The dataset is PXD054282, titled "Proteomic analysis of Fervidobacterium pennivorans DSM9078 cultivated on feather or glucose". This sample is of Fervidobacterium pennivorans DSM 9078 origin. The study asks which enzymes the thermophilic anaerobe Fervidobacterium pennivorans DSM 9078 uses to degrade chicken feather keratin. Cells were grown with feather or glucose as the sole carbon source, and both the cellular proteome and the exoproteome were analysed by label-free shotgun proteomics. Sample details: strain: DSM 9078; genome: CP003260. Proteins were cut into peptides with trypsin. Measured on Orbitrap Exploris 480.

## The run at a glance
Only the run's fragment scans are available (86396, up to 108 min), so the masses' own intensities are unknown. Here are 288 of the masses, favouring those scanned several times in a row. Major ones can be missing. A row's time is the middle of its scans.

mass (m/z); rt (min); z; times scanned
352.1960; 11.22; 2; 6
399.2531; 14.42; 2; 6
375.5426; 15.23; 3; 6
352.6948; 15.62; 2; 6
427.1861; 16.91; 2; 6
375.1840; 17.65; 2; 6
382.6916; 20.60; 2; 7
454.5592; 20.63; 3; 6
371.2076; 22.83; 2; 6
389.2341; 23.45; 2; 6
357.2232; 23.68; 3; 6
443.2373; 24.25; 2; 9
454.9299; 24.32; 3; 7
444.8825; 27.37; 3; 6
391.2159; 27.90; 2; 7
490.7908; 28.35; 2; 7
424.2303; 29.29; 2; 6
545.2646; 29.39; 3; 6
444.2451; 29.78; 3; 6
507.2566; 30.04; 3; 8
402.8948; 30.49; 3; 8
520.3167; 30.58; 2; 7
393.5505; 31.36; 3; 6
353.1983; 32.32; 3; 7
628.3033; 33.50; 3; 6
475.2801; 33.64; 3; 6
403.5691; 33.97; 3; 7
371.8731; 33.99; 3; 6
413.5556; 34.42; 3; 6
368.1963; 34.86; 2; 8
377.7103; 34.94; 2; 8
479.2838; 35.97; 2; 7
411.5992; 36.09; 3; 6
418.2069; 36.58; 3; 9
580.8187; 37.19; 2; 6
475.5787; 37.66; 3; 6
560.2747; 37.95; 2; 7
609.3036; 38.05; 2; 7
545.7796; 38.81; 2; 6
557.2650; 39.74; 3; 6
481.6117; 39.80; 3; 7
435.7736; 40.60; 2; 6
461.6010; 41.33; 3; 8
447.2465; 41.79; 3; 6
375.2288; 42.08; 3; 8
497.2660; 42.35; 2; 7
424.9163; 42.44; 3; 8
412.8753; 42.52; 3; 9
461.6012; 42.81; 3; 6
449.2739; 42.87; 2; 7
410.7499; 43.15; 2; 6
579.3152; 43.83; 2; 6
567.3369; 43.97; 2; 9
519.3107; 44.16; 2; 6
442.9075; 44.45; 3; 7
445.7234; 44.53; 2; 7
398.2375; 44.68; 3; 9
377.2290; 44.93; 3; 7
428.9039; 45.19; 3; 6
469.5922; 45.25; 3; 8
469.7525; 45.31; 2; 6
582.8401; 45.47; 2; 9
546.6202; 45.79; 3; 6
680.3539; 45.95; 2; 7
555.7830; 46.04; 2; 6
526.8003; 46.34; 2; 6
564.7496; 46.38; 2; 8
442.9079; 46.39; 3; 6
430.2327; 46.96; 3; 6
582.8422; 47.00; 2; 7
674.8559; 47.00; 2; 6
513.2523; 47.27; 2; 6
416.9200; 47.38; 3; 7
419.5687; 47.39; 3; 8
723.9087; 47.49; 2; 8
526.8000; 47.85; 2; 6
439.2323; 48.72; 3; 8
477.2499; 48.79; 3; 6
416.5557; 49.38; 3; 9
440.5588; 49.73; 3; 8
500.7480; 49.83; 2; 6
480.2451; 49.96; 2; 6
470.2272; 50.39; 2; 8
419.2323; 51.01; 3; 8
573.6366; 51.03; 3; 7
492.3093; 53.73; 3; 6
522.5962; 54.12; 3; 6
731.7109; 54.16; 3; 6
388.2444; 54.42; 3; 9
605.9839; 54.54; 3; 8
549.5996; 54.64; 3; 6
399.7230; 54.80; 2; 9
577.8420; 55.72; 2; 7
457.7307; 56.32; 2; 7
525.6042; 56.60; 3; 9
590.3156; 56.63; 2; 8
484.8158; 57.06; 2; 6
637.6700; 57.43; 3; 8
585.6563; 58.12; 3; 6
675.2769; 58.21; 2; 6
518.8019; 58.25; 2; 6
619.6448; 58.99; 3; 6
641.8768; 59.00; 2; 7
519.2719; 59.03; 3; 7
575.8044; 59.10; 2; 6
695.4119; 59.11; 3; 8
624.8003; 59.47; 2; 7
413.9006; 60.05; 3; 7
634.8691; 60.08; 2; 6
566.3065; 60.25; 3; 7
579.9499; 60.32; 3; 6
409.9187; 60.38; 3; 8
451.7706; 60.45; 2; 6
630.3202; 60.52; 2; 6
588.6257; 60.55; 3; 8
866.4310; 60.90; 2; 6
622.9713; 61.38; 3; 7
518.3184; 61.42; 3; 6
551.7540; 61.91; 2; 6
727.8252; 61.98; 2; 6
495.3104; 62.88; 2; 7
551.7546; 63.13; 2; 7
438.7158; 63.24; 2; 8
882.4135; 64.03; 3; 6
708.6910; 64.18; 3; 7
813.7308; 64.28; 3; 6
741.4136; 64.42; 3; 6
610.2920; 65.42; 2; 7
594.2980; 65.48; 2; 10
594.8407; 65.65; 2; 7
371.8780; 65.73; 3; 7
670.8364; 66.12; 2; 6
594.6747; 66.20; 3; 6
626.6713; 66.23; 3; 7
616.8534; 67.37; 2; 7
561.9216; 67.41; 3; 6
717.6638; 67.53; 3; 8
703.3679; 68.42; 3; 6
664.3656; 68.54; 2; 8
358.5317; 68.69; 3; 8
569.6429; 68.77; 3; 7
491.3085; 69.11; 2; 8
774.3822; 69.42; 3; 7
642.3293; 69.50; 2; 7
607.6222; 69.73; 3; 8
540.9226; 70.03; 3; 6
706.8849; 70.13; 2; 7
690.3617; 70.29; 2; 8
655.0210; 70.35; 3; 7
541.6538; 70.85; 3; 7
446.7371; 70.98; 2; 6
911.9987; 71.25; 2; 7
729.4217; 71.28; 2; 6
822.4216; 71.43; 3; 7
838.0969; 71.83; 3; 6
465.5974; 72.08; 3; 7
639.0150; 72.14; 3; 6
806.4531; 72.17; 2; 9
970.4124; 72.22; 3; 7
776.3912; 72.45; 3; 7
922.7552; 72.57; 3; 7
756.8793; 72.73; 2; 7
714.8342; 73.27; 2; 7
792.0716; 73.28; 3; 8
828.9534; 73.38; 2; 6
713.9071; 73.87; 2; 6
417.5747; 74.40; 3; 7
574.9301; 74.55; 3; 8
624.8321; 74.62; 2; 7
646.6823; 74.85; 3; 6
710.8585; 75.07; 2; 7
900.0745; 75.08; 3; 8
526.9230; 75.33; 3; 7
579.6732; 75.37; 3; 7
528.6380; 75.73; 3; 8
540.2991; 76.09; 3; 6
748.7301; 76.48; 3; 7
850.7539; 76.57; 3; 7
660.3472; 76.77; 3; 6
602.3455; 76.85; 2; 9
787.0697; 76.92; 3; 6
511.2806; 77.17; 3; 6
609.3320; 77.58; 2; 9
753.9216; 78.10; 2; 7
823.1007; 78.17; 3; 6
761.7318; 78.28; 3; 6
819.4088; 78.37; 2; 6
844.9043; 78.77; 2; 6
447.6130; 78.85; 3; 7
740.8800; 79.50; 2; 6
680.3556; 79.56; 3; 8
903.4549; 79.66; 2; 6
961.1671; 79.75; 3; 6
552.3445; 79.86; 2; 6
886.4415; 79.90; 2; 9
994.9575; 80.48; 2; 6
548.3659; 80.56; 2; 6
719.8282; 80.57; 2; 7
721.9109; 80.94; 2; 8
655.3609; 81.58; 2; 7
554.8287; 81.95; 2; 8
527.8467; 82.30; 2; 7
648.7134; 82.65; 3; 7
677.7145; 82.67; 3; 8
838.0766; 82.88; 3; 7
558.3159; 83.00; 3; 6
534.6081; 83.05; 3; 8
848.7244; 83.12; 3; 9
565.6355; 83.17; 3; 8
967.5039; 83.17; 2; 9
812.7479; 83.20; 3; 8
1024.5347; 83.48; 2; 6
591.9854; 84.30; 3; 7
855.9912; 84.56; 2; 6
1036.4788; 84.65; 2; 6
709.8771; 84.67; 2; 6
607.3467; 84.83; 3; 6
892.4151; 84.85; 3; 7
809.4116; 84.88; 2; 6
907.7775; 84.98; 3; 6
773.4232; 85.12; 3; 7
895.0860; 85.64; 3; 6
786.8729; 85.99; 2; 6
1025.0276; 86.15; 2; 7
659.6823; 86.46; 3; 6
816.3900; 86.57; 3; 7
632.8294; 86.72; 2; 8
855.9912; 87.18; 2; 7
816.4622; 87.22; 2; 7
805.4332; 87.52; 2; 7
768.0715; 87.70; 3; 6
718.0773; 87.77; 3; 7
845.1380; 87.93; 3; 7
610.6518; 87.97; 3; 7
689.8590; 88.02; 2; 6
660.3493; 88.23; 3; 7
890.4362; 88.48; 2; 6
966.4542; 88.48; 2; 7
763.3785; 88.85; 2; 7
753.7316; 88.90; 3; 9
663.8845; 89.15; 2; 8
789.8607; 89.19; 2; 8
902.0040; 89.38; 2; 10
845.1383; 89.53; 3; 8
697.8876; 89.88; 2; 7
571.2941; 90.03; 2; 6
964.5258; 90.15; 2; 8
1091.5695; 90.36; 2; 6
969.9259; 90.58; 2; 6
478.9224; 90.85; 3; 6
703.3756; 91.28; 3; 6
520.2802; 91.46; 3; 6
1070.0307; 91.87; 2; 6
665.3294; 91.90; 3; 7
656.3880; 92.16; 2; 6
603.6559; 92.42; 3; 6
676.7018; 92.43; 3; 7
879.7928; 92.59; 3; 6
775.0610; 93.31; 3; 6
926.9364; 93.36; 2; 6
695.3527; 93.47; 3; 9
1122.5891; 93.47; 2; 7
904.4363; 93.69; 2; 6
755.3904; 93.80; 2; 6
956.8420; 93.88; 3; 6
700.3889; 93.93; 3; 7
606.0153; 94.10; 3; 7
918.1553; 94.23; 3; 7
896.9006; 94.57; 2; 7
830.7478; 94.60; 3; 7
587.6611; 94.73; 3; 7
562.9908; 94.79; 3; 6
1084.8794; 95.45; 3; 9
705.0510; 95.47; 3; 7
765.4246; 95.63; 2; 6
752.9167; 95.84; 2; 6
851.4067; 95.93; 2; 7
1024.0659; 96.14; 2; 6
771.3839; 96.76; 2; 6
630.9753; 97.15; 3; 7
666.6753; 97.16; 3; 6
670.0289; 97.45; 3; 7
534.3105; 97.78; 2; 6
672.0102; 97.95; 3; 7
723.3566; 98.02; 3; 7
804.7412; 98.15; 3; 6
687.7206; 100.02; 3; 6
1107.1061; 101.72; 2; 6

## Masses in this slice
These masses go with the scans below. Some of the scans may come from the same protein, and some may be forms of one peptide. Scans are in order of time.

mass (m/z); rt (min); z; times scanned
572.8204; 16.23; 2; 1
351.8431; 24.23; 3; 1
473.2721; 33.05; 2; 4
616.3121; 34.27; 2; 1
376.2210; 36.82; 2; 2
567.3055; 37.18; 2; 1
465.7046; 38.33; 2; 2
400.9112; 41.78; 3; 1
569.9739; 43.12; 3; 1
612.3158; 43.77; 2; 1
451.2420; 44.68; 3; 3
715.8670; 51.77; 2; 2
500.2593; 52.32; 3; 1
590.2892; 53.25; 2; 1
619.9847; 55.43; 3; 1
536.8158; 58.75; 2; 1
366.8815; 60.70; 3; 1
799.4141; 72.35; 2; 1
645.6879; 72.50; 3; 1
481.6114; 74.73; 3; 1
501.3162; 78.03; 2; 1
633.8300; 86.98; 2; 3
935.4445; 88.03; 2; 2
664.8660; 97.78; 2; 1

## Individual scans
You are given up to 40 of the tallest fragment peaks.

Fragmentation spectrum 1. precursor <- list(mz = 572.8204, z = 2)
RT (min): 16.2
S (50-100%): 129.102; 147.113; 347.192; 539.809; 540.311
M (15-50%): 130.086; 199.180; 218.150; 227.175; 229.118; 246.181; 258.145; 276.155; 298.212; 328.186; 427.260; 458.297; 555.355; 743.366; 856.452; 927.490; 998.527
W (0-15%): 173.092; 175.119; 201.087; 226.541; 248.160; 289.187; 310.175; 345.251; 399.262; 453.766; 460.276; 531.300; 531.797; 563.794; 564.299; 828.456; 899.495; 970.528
Assignments:
| m/z | ion |
|---|---|
| 147.11 | y1 +K |
| 218.15 | y2 +A |
| 289.19 | y3 +A |
| 743.37 | b6 |
| 856.45 | b7 +I |
| 927.49 | b8 +A |
| 998.53 | b9 +A |
| 129.10 | y1-H2O |
| 130.09 | y1-NH3 |
| 828.46 | a7 |
| 899.50 | a8 |
| 970.53 | a9 |
Suggested sequence: IREQSEIAAK [probable, 90%]

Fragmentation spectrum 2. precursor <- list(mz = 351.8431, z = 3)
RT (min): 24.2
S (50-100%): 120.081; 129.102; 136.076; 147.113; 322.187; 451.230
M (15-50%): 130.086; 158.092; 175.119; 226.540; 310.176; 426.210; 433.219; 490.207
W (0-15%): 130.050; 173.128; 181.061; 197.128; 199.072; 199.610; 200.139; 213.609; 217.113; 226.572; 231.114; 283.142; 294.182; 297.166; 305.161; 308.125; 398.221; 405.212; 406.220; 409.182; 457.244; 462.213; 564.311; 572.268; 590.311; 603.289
Assignments:
| m/z | ion |
|---|---|
| 175.12 | y1 +R |
| 322.19 | y2 +F |
| 451.23 | y3 +E |
| 564.31 | y4 +I |
| 490.21 | b4 |
| 603.29 | b5 +I |
| 158.09 | y1-NH3 |
| 305.16 | y2-NH3 |
| 433.22 | y3-H2O |
| 217.11 | y3-H2O++ |
| 297.17 | b3-CH4SO |
| 426.21 | b4-CH4SO |
| 462.21 | a4 |
| 120.08 | imm F |
Suggested sequence: M[Oxidation]RGEIEFR [secure, 99%]

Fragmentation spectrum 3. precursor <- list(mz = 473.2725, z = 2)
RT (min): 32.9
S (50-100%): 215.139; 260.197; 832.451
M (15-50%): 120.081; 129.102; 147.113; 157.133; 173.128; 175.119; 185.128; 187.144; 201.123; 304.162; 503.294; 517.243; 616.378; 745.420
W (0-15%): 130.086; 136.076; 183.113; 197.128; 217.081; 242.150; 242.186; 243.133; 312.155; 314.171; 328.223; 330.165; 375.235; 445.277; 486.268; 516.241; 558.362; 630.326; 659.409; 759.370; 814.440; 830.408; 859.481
Assignments:
| m/z | ion |
|---|---|
| 175.12 | y1 +R |
| 375.24 | y3 +SI |
| 503.29 | y4 +Q |
| 616.38 | y5 +I |
| 745.42 | y6 +E |
| 832.45 | y7 +S |
| 201.12 | b2 +IS |
| 330.17 | b3 +E |
| 486.27 | y4-NH3 |
| 814.44 | y7-H2O |
| 183.11 | b2-H2O |
| 312.16 | b3-H2O |
| 173.13 | a2 |
| 215.14 | internal-EI-CO |
| 217.08 | internal-SE |
| 242.15 | internal-IQ |
| 243.13 | internal-EI |
Suggested sequence: ISEIQSIR [secure, 99%]

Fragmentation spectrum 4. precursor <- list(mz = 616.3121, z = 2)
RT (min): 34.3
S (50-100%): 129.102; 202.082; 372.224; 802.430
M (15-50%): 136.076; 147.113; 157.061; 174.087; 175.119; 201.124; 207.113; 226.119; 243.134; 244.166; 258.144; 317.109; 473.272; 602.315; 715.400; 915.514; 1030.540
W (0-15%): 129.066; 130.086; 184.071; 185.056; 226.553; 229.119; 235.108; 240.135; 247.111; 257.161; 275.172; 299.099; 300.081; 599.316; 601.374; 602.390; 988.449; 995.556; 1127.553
Assignments:
| m/z | ion |
|---|---|
| 147.11 | y1 +K |
| 275.17 | y2 +Q |
| 372.22 | y3 +P |
| 473.27 | y4 +T |
| 602.32 | y5 +E |
| 715.40 | y6 +I |
| 802.43 | y7 +S |
| 915.51 | y8 +L |
| 1030.54 | y9 +D |
| 202.08 | b2 +NS |
| 317.11 | b3 +D |
| 129.10 | y1-H2O |
| 130.09 | y1-NH3 |
| 257.16 | y2-H2O |
| 258.14 | y2-NH3 |
| 184.07 | b2-H2O |
| 185.06 | b2-NH3 |
| 299.10 | b3-H2O |
| 300.08 | b3-NH3 |
| 174.09 | a2 |
| 201.12 | internal-LS |
| 226.12 | internal-PQ |
| 229.12 | internal-DL |
| 243.13 | internal-IE |
Suggested sequence: NSDLSIETPQK [secure, 99%]

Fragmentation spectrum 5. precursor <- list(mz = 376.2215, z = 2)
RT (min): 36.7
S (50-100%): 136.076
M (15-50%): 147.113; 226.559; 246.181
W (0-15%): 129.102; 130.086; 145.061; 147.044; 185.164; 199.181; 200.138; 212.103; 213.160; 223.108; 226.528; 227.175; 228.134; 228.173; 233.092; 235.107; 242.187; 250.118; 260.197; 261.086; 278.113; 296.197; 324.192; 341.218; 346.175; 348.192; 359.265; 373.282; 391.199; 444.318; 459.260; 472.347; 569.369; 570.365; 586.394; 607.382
Assignments:
| m/z | ion |
|---|---|
| 147.11 | y1 +K |
| 260.20 | y2 +L |
| 373.28 | y3 +L |
| 444.32 | y4 +A |
| 607.38 | y5 +Y |
| 145.06 | b2 +GS |
| 129.10 | y1-H2O |
| 130.09 | y1-NH3 |
| 242.19 | y2-H2O |
| 199.18 | internal-LL-CO |
| 227.18 | internal-LL |
| 235.11 | internal-YA |
| 348.19 | internal-YAL |
| 136.08 | imm Y |
Suggested sequence: GSYALLK [secure, 98%]

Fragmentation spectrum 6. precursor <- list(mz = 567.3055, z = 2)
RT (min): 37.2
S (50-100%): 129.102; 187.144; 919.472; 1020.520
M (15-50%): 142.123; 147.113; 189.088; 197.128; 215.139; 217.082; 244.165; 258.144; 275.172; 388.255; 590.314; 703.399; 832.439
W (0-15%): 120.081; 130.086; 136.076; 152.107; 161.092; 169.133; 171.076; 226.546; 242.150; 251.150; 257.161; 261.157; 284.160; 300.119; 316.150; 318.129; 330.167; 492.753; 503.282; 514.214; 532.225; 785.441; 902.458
Assignments:
| m/z | ion |
|---|---|
| 147.11 | y1 +K |
| 275.17 | y2 +Q |
| 388.26 | y3 +I |
| 503.28 | y4 +D |
| 590.31 | y5 +S |
| 703.40 | y6 +L |
| 832.44 | y7 +E |
| 919.47 | y8 +S |
| 1020.52 | y9 +T |
| 215.14 | b2 +IT |
| 129.10 | y1-H2O |
| 130.09 | y1-NH3 |
| 257.16 | y2-H2O |
| 258.14 | y2-NH3 |
| 197.13 | b2-H2O |
| 284.16 | b3-H2O |
| 187.14 | a2 |
| 161.09 | internal-TS-CO |
| 171.08 | internal-TS-H2O |
| 189.09 | internal-TS |
| 217.08 | internal-SE |
| 242.15 | internal-IQ |
| 300.12 | internal-TSE-H2O |
| 316.15 | internal-LSD |
| 318.13 | internal-TSE |
| 330.17 | internal-SEL |
Suggested sequence: ITSELSDIQK [secure, 99%]

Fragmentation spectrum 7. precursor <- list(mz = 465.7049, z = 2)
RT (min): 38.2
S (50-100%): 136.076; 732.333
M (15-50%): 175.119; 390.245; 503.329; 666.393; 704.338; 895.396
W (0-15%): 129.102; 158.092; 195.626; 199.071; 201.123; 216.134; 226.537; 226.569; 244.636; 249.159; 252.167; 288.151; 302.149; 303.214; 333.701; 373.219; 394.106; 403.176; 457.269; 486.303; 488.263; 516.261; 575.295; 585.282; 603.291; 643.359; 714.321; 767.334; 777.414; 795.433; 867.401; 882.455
Assignments: no assignments
Suggested sequence: unknown
Some peaks fit a peptide that may have been co-isolated: MRDISEYLSKR, charge 3, m/z 466.58; its peaks: y1 175.12, b2 288.15, y2 303.21, y3 390.25, b3 403.18, y4 503.33, b4 516.26, b5 603.29, y5 666.39, b6 732.33, y6 795.43, b7 895.40

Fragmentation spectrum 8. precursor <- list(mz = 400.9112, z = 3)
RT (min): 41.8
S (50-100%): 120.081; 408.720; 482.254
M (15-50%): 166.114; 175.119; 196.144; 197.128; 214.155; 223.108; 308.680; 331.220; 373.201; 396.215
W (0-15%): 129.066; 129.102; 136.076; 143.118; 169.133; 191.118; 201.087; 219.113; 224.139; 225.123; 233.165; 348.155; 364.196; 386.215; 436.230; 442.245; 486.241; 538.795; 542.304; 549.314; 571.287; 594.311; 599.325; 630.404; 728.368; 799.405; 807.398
Assignments:
| m/z | ion |
|---|---|
| 129.10 | y1-H2O |
| 224.14 | b2-H2O |
| 225.12 | b2-NH3 |
| 214.16 | a2 |
Suggested sequence: IQSEIELLKK [uncertain, 60%]; alternatively none of these [uncertain, 40%]

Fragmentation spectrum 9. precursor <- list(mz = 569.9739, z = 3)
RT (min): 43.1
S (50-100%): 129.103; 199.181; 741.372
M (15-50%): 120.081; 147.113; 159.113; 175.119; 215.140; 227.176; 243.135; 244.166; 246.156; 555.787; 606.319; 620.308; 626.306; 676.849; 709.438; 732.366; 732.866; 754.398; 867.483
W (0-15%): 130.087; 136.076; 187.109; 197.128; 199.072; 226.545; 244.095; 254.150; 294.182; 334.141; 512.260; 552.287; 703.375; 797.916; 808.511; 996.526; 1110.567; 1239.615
Assignments:
| m/z | ion |
|---|---|
| 175.12 | y1 +R |
| 246.16 | y2 +A |
| 512.26 | y4 +HE |
| 626.31 | y5 +N |
| 754.40 | y6 +K |
| 867.48 | y7 +I |
| 996.53 | y8 +E |
| 1110.57 | y9 +N |
| 555.79 | y9++ |
| 1239.62 | y10 +E |
| 620.31 | y10++ |
| 676.85 | y11++ +L |
| 741.37 | y12++ +E |
| 797.92 | y13++ +I |
| 227.18 | b2 +LI |
| 732.37 | y12-H2O++ |
| 732.87 | y12-NH3++ |
| 199.18 | a2 |
| 215.14 | internal-IE-CO |
| 243.14 | internal-IE |
| 244.10 | internal-EN |
Suggested sequence: LIELENEIKNHEAR [secure, 99%]

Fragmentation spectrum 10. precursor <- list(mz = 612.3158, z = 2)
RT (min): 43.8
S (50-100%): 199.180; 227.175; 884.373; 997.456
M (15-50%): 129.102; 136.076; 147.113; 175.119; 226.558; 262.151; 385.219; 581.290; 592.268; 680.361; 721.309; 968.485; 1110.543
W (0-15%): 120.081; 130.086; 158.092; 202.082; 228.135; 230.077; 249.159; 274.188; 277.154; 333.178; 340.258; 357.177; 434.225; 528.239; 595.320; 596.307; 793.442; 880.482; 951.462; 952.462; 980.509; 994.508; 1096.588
Assignments:
| m/z | ion |
|---|---|
| 175.12 | y1 +R |
| 262.15 | y2 +S |
| 592.27 | y5 +SQD |
| 721.31 | y6 +E |
| 884.37 | y7 +Y |
| 997.46 | y8 +I |
| 1110.54 | y9 +L |
| 227.18 | b2 +IL |
| 340.26 | b3 +I |
| 158.09 | y1-NH3 |
| 199.18 | a2 |
| 249.16 | internal-IY-CO |
| 277.15 | internal-IY |
| 136.08 | imm Y |
Suggested sequence: ILIYESQDSR [secure, 99%]

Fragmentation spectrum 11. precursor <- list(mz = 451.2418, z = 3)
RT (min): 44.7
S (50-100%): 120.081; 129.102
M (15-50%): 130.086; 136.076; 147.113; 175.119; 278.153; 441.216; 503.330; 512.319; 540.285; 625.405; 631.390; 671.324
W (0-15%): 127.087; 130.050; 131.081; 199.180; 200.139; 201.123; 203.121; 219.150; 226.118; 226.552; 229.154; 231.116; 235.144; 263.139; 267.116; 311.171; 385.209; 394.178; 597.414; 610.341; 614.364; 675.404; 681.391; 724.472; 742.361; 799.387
Assignments:
| m/z | ion |
|---|---|
| 147.11 | y1 +K |
| 278.15 | y2 +M |
| 441.22 | y3 +Y |
| 540.29 | y4 +V |
| 671.32 | y5 +M |
| 742.36 | y6 +A |
| 799.39 | y7 +G |
| 681.39 | b7 |
| 129.10 | y1-H2O |
| 130.09 | y1-NH3 |
| 226.12 | internal-PGA |
| 394.18 | internal-MVY |
| 136.08 | imm Y |
Suggested sequence: VKVEPGAMVYMK [secure, 99%]

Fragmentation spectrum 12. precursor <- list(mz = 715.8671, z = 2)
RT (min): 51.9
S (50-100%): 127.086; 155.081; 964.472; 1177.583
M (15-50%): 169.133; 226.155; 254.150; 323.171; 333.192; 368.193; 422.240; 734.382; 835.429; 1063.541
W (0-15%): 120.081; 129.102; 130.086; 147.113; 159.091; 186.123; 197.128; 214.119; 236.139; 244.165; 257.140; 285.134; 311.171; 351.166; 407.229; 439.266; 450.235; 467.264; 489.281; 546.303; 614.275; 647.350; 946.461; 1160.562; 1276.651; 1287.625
Assignments:
| m/z | ion |
|---|---|
| 147.11 | y1 +K |
| 333.19 | y2 +W |
| 489.28 | y4 +GV |
| 546.30 | y5 +G |
| 647.35 | y6 +T |
| 734.38 | y7 +S |
| 835.43 | y8 +T |
| 964.47 | y9 +E |
| 1063.54 | y10 +V |
| 1177.58 | y11 +N |
| 1276.65 | y12 +V |
| 155.08 | b2 +GP |
| 254.15 | b3 +V |
| 368.19 | b4 +N |
| 467.26 | b5 +V |
| 129.10 | y1-H2O |
| 130.09 | y1-NH3 |
| 946.46 | y9-H2O |
| 1160.56 | y11-NH3 |
| 236.14 | b3-H2O |
| 351.17 | b4-NH3 |
| 450.24 | b5-NH3 |
| 127.09 | a2 |
| 226.16 | a3 |
| 439.27 | a5 |
| 169.13 | internal-PV-CO |
| 186.12 | internal-VN-CO |
| 197.13 | internal-PV |
| 214.12 | internal-VN |
| 311.17 | internal-PVN |
| 159.09 | imm W |
Suggested sequence: GPVNVETSTGGVWK [secure, 99%]

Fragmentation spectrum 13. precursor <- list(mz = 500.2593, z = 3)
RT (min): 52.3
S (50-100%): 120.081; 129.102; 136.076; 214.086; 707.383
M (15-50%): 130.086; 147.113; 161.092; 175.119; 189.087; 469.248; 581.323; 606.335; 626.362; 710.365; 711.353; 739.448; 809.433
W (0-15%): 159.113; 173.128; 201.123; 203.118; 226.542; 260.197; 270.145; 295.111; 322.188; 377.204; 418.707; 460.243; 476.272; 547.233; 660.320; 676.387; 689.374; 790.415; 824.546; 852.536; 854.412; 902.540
Assignments:
| m/z | ion |
|---|---|
| 147.11 | y1 +K |
| 377.20 | y3 +TE |
| 476.27 | y4 +V |
| 676.39 | y6 +SI |
| 547.23 | b5 |
| 660.32 | b6 +I |
| 129.10 | y1-H2O |
| 130.09 | y1-NH3 |
| 136.08 | imm Y |
Suggested sequence: SKESDIYSIVTEK [secure, 99%]

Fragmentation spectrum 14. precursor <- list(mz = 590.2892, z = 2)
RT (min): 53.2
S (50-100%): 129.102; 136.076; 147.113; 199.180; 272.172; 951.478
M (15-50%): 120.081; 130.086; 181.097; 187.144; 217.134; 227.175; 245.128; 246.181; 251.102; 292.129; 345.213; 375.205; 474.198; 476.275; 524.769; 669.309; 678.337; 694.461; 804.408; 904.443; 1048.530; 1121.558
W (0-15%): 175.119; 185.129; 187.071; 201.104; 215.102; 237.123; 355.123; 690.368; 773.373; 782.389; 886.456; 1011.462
Assignments:
| m/z | ion |
|---|---|
| 147.11 | y1 +K |
| 246.18 | y2 +V |
| 476.28 | y4 +TE |
| 690.37 | y6 +DV |
| 804.41 | y7 +N |
| 951.48 | y8 +F |
| 1048.53 | y9 +P |
| 524.77 | y9++ |
| 129.10 | y1-H2O |
| 130.09 | y1-NH3 |
| 201.10 | a2 |
| 474.20 | internal-PFND |
| 120.08 | imm F |
Suggested sequence: MPFNDVTEVK [secure, 99%]

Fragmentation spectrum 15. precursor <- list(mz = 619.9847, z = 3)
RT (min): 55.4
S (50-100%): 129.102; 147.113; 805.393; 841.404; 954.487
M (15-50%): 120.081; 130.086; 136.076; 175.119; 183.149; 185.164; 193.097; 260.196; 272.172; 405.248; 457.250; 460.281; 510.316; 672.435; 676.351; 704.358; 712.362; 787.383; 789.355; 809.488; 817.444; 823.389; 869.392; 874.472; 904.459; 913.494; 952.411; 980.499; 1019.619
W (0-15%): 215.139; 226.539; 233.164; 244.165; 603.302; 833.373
Assignments:
| m/z | ion |
|---|---|
| 147.11 | y1 +K |
| 260.20 | y2 +I |
| 460.28 | y4 +EA |
| 676.35 | y6 +SE |
| 805.39 | y7 +E |
| 904.46 | y8 +V |
| 712.36 | b6 |
| 841.40 | b7 +E |
| 954.49 | b8 +L |
| 129.10 | y1-H2O |
| 130.09 | y1-NH3 |
| 787.38 | y7-H2O |
| 823.39 | b7-H2O |
Suggested sequence: ETREPVELVESEEAIK [secure, 99%]

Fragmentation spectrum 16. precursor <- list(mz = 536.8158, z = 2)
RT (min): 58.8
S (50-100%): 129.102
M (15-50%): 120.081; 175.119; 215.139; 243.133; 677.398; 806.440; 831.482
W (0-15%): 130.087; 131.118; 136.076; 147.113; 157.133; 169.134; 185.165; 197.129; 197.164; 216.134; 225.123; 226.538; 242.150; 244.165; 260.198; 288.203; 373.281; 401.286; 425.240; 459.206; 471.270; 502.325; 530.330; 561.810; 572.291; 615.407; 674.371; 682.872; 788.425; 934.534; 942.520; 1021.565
Assignments:
| m/z | ion |
|---|---|
| 147.11 | y1 +K |
| 260.20 | y2 +L |
| 373.28 | y3 +L |
| 502.33 | y4 +E |
| 615.41 | y5 +I |
| 831.48 | y7 +SE |
| 242.15 | b2 +IQ |
| 129.10 | y1-H2O |
| 130.09 | y1-NH3 |
| 942.52 | y8-NH3 |
| 471.27 | y8-H2O++ |
| 225.12 | b2-NH3 |
Suggested sequence: IQSEIELLK [secure, 99%]
Apparently also in the isolation window: KIELTSKEFEILR, charge 3, m/z 535.98; its peaks: y1 175.12, y2 288.20, y3 401.29, y4 530.33, y5 677.40, y6 806.44, y7 934.53, y8 1021.57

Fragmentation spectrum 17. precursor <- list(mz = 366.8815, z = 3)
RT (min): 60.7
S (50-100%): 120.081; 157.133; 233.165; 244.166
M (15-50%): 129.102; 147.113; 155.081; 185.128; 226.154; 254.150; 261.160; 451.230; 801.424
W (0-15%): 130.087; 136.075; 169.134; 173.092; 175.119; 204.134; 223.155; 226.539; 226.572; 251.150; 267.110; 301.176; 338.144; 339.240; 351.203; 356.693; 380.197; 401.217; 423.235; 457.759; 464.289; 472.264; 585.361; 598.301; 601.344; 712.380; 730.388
Assignments:
| m/z | ion |
|---|---|
| 147.11 | y1 +K |
| 204.13 | y2 +G |
| 351.20 | y3 +F |
| 464.29 | y4 +L |
| 601.34 | y5 +H |
| 301.18 | y5++ |
| 730.39 | y6 +E |
| 801.42 | y7 +A |
| 401.22 | y7++ |
| 457.76 | y8++ +L |
| 185.13 | b2 +LA |
| 129.10 | y1-H2O |
| 130.09 | y1-NH3 |
| 712.38 | y6-H2O |
| 356.69 | y6-H2O++ |
| 157.13 | a2 |
| 223.16 | internal-HL-CO |
| 233.17 | internal-LF-CO |
| 251.15 | internal-HL |
| 261.16 | internal-LF |
| 267.11 | internal-EH |
| 338.14 | internal-AEH |
| 451.23 | internal-LAEH |
| 120.08 | imm F |
Suggested sequence: LALAEHLFGK [secure, 99%]

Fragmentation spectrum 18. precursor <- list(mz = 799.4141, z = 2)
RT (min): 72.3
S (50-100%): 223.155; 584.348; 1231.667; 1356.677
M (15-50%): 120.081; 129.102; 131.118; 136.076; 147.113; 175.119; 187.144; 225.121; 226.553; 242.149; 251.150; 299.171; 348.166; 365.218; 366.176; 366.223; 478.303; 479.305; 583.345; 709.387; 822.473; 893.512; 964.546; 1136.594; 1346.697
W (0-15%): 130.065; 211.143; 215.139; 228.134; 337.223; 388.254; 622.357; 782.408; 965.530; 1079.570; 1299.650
Assignments:
| m/z | ion |
|---|---|
| 147.11 | y1 +K |
| 388.25 | y4 +GAI |
| 622.36 | y6 +SF |
| 709.39 | y7 +S |
| 822.47 | y8 +I |
| 893.51 | y9 +A |
| 964.55 | y10 +A |
| 1079.57 | y11 +D |
| 1136.59 | y12 +G |
| 1299.65 | y13 +Y |
| 1356.68 | y14 +G |
| 242.15 | b2 +LQ |
| 299.17 | b3 +G |
| 129.10 | y1-H2O |
| 225.12 | b2-NH3 |
| 120.08 | imm F |
| 136.08 | imm Y |
Suggested sequence: LQGYGDAAISSFGAIK [secure, 99%]

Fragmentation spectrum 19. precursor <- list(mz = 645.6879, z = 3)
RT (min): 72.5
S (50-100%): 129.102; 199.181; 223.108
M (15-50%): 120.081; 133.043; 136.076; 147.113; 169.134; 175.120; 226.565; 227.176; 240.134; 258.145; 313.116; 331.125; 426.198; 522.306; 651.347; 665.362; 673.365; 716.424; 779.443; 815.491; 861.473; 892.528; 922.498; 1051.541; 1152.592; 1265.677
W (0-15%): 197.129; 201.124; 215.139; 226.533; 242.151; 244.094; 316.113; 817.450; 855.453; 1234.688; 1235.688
Assignments:
| m/z | ion |
|---|---|
| 147.11 | y1 +K |
| 665.36 | y5 |
| 922.50 | y8 +SGI |
| 1051.54 | y9 +E |
| 1152.59 | y10 +T |
| 1265.68 | y11 +I |
| 227.18 | b2 +IL |
| 129.10 | y1-H2O |
| 258.15 | y2-NH3 |
| 199.18 | a2 |
| 313.12 | internal-ENS-H2O |
| 331.13 | internal-ENS |
| 120.08 | imm F |
Suggested sequence: ILENSIITESGIFKDQK [probable, 90%]

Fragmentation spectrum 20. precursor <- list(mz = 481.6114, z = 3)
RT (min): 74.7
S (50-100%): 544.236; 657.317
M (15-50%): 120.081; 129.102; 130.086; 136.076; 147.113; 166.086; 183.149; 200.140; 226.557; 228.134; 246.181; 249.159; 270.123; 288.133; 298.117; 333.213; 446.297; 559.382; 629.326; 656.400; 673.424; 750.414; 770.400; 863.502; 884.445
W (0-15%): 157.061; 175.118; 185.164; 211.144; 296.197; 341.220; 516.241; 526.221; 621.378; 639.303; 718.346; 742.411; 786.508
Assignments:
| m/z | ion |
|---|---|
| 147.11 | y1 +K |
| 246.18 | y2 +V |
| 333.21 | y3 +S |
| 446.30 | y4 +L |
| 559.38 | y5 +L |
| 673.42 | y6 +N |
| 786.51 | y7 +L |
| 544.24 | b4 |
| 657.32 | b5 +L |
| 770.40 | b6 +L |
| 884.45 | b7 +N |
| 129.10 | y1-H2O |
| 130.09 | y1-NH3 |
| 656.40 | y6-NH3 |
| 526.22 | b4-H2O |
| 639.30 | b5-H2O |
| 516.24 | a4 |
| 629.33 | a5 |
| 742.41 | a6 |
| 200.14 | internal-LN-CO |
| 228.13 | internal-LN |
| 341.22 | internal-LLN |
Suggested sequence: EREELLNLLSVK [secure, 99%]

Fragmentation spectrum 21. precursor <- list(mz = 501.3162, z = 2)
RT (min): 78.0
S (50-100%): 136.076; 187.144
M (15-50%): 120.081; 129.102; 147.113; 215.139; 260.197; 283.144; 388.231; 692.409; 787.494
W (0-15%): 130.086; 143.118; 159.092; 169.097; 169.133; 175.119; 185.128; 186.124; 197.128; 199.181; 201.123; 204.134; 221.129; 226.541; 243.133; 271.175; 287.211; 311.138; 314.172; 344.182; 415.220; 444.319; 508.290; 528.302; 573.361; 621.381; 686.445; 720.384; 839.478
Assignments:
| m/z | ion |
|---|---|
| 147.11 | y1 +K |
| 260.20 | y2 +L |
| 444.32 | y4 +AI |
| 573.36 | y5 +E |
| 686.45 | y6 +I |
| 787.49 | y7 +T |
| 215.14 | b2 +TL |
| 129.10 | y1-H2O |
| 130.09 | y1-NH3 |
| 197.13 | b2-H2O |
| 187.14 | a2 |
| 314.17 | internal-IEA |
| 344.18 | internal-TIE |
| 415.22 | internal-TIEA |
Suggested sequence: TLTIEAILK [secure, 99%]

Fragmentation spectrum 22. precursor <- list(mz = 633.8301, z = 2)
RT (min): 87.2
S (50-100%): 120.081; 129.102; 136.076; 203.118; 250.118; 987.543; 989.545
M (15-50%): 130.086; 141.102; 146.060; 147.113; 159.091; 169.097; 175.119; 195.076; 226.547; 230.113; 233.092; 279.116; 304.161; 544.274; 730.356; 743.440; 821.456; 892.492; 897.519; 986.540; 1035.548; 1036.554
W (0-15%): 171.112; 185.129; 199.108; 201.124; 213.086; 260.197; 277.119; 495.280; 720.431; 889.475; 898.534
Assignments:
| m/z | ion |
|---|---|
| 147.11 | y1 +K |
| 260.20 | y2 +I |
| 821.46 | y6 |
| 892.49 | y7 +A |
| 989.55 | y8 +P |
| 495.28 | y8++ |
| 129.10 | y1-H2O |
| 130.09 | y1-NH3 |
| 250.12 | a2 |
| 544.27 | internal-PAFVE |
| 730.36 | internal-PAFVEW |
| 120.08 | imm F |
| 136.08 | imm Y |
| 159.09 | imm W |
Suggested sequence: NYPAFVEWIK [secure, 99%]

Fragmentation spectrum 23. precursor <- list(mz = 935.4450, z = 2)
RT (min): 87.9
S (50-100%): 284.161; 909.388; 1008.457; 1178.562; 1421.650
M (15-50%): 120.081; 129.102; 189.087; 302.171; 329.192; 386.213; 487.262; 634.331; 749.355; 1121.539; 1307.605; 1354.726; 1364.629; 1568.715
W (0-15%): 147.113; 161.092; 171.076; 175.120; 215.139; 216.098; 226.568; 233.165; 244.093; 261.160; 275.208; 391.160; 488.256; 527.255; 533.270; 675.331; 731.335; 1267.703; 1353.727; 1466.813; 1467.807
Assignments:
| m/z | ion |
|---|---|
| 175.12 | y1 +R |
| 329.19 | y3 +PG |
| 386.21 | y4 +G |
| 487.26 | y5 +T |
| 634.33 | y6 +F |
| 909.39 | y8 +C[Carbamidomethyl]D |
| 1008.46 | y9 +V |
| 1178.56 | y11 +GL |
| 1307.61 | y12 +E |
| 1364.63 | y13 +G |
| 1421.65 | y14 +G |
| 1568.72 | y15 +F |
| 189.09 | b2 +ST |
| 302.17 | b3 +L |
| 1121.54 | b11 |
| 171.08 | b2-H2O |
| 284.16 | b3-H2O |
| 731.34 | b8-H2O |
| 161.09 | a2 |
| 215.14 | internal-TL |
| 233.17 | internal-LF-CO |
| 244.09 | internal-GGE |
| 261.16 | internal-LF |
| 391.16 | internal-FGGE |
| 120.08 | imm F |
Suggested sequence: STLFGGEGLVC[Carbamidomethyl]DFTGPGR [secure, 99%]

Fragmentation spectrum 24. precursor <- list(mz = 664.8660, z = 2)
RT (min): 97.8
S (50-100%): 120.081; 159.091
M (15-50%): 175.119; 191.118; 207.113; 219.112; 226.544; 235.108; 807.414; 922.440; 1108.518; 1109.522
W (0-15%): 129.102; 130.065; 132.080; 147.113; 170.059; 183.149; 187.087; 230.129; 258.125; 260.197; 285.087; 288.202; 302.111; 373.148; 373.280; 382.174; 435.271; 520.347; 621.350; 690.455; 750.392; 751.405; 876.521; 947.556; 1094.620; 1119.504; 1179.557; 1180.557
Assignments:
| m/z | ion |
|---|---|
| 147.11 | y1 +K |
| 260.20 | y2 +L |
| 373.28 | y3 +L |
| 520.35 | y4 +F |
| 690.46 | y6 +GI |
| 876.52 | y8 +GE |
| 947.56 | y9 +A |
| 1094.62 | y10 +F |
| 621.35 | y11++ +F |
| 235.11 | b2 +SF |
| 382.17 | b3 +F |
| 129.10 | y1-H2O |
| 207.11 | a2 |
| 120.08 | imm F |
Suggested sequence: SFFAGEGIFLLK [secure, 99%]
Apparently also in the isolation window: FAWDGEWFIR, charge 2, m/z 663.82; its peaks: y1 175.12, b2 219.11, y2 288.20, y3 435.27, y5 750.39, y6 807.41, y7 922.44, y8 1108.52, y9 1179.56

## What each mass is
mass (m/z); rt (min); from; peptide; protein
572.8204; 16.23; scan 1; IREQSEIAAK; Rad50/SbcC-type AAA domain-containing protein (H9UDF9)
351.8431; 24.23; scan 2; M[Oxidation]RGEIEFR; TIGR00266 family protein (H9UDB7)
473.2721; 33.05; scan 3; ISEIQSIR; Rad50/SbcC-type AAA domain-containing protein (H9UDF9)
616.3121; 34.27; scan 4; NSDLSIETPQK; Rad50/SbcC-type AAA domain-containing protein (H9UDF9)
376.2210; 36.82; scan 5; GSYALLK; TIGR00266 family protein (H9UDB7)
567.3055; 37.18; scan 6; ITSELSDIQK; Rad50/SbcC-type AAA domain-containing protein (H9UDF9)
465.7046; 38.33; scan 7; unlabelled; -
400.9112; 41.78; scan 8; IQSEIELLKK (uncertain); Rad50/SbcC-type AAA domain-containing protein (H9UDF9), if the peptide is right
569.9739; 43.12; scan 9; LIELENEIKNHEAR; Rad50/SbcC-type AAA domain-containing protein (H9UDF9)
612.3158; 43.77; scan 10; ILIYESQDSR; Rad50/SbcC-type AAA domain-containing protein (H9UDF9)
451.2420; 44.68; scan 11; VKVEPGAMVYMK; TIGR00266 family protein (H9UDB7)
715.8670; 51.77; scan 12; GPVNVETSTGGVWK; TIGR00266 family protein (H9UDB7)
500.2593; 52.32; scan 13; SKESDIYSIVTEK; Rad50/SbcC-type AAA domain-containing protein (H9UDF9)
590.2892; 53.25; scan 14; MPFNDVTEVK; Rad50/SbcC-type AAA domain-containing protein (H9UDF9)
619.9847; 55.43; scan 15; ETREPVELVESEEAIK; Rad50/SbcC-type AAA domain-containing protein (H9UDF9)
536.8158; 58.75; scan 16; IQSEIELLK; Rad50/SbcC-type AAA domain-containing protein (H9UDF9)
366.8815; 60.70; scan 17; LALAEHLFGK; Rad50/SbcC-type AAA domain-containing protein (H9UDF9)
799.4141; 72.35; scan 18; LQGYGDAAISSFGAIK; TIGR00266 family protein (H9UDB7)
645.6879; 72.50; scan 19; ILENSIITESGIFKDQK; Rad50/SbcC-type AAA domain-containing protein (H9UDF9)
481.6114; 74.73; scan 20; EREELLNLLSVK; Rad50/SbcC-type AAA domain-containing protein (H9UDF9)
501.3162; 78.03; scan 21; TLTIEAILK; Rad50/SbcC-type AAA domain-containing protein (H9UDF9)
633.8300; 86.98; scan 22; NYPAFVEWIK; TIGR00266 family protein (H9UDB7)
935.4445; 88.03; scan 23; STLFGGEGLVC[Carbamidomethyl]DFTGPGR; TIGR00266 family protein (H9UDB7)
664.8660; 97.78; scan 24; SFFAGEGIFLLK; TIGR00266 family protein (H9UDB7)

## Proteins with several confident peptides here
- Scans 1, 3, 4, 6, 9, 10, 13, 14, 15, 16, 17, 19, 20 and 21: 14 peptides of Rad50/SbcC-type AAA domain-containing protein (Ferpe_1483, H9UDF9). These scans cover residues 37-45, 107-130, 136-143, 146-162, 202-210, 256-269, 287-296, 301-310, 315-324, 404-413, 464-475, 555-570 and 726-735 of its 801 residues. Scan 8 may belong here too.
- Scans 2, 5, 11, 12, 18, 22, 23 and 24: 8 peptides of TIGR00266 family protein (Ferpe_1439, H9UDB7). These scans cover residues 1-15, 24-49, 118-145, 181-198 and 205-214 of its 224 residues.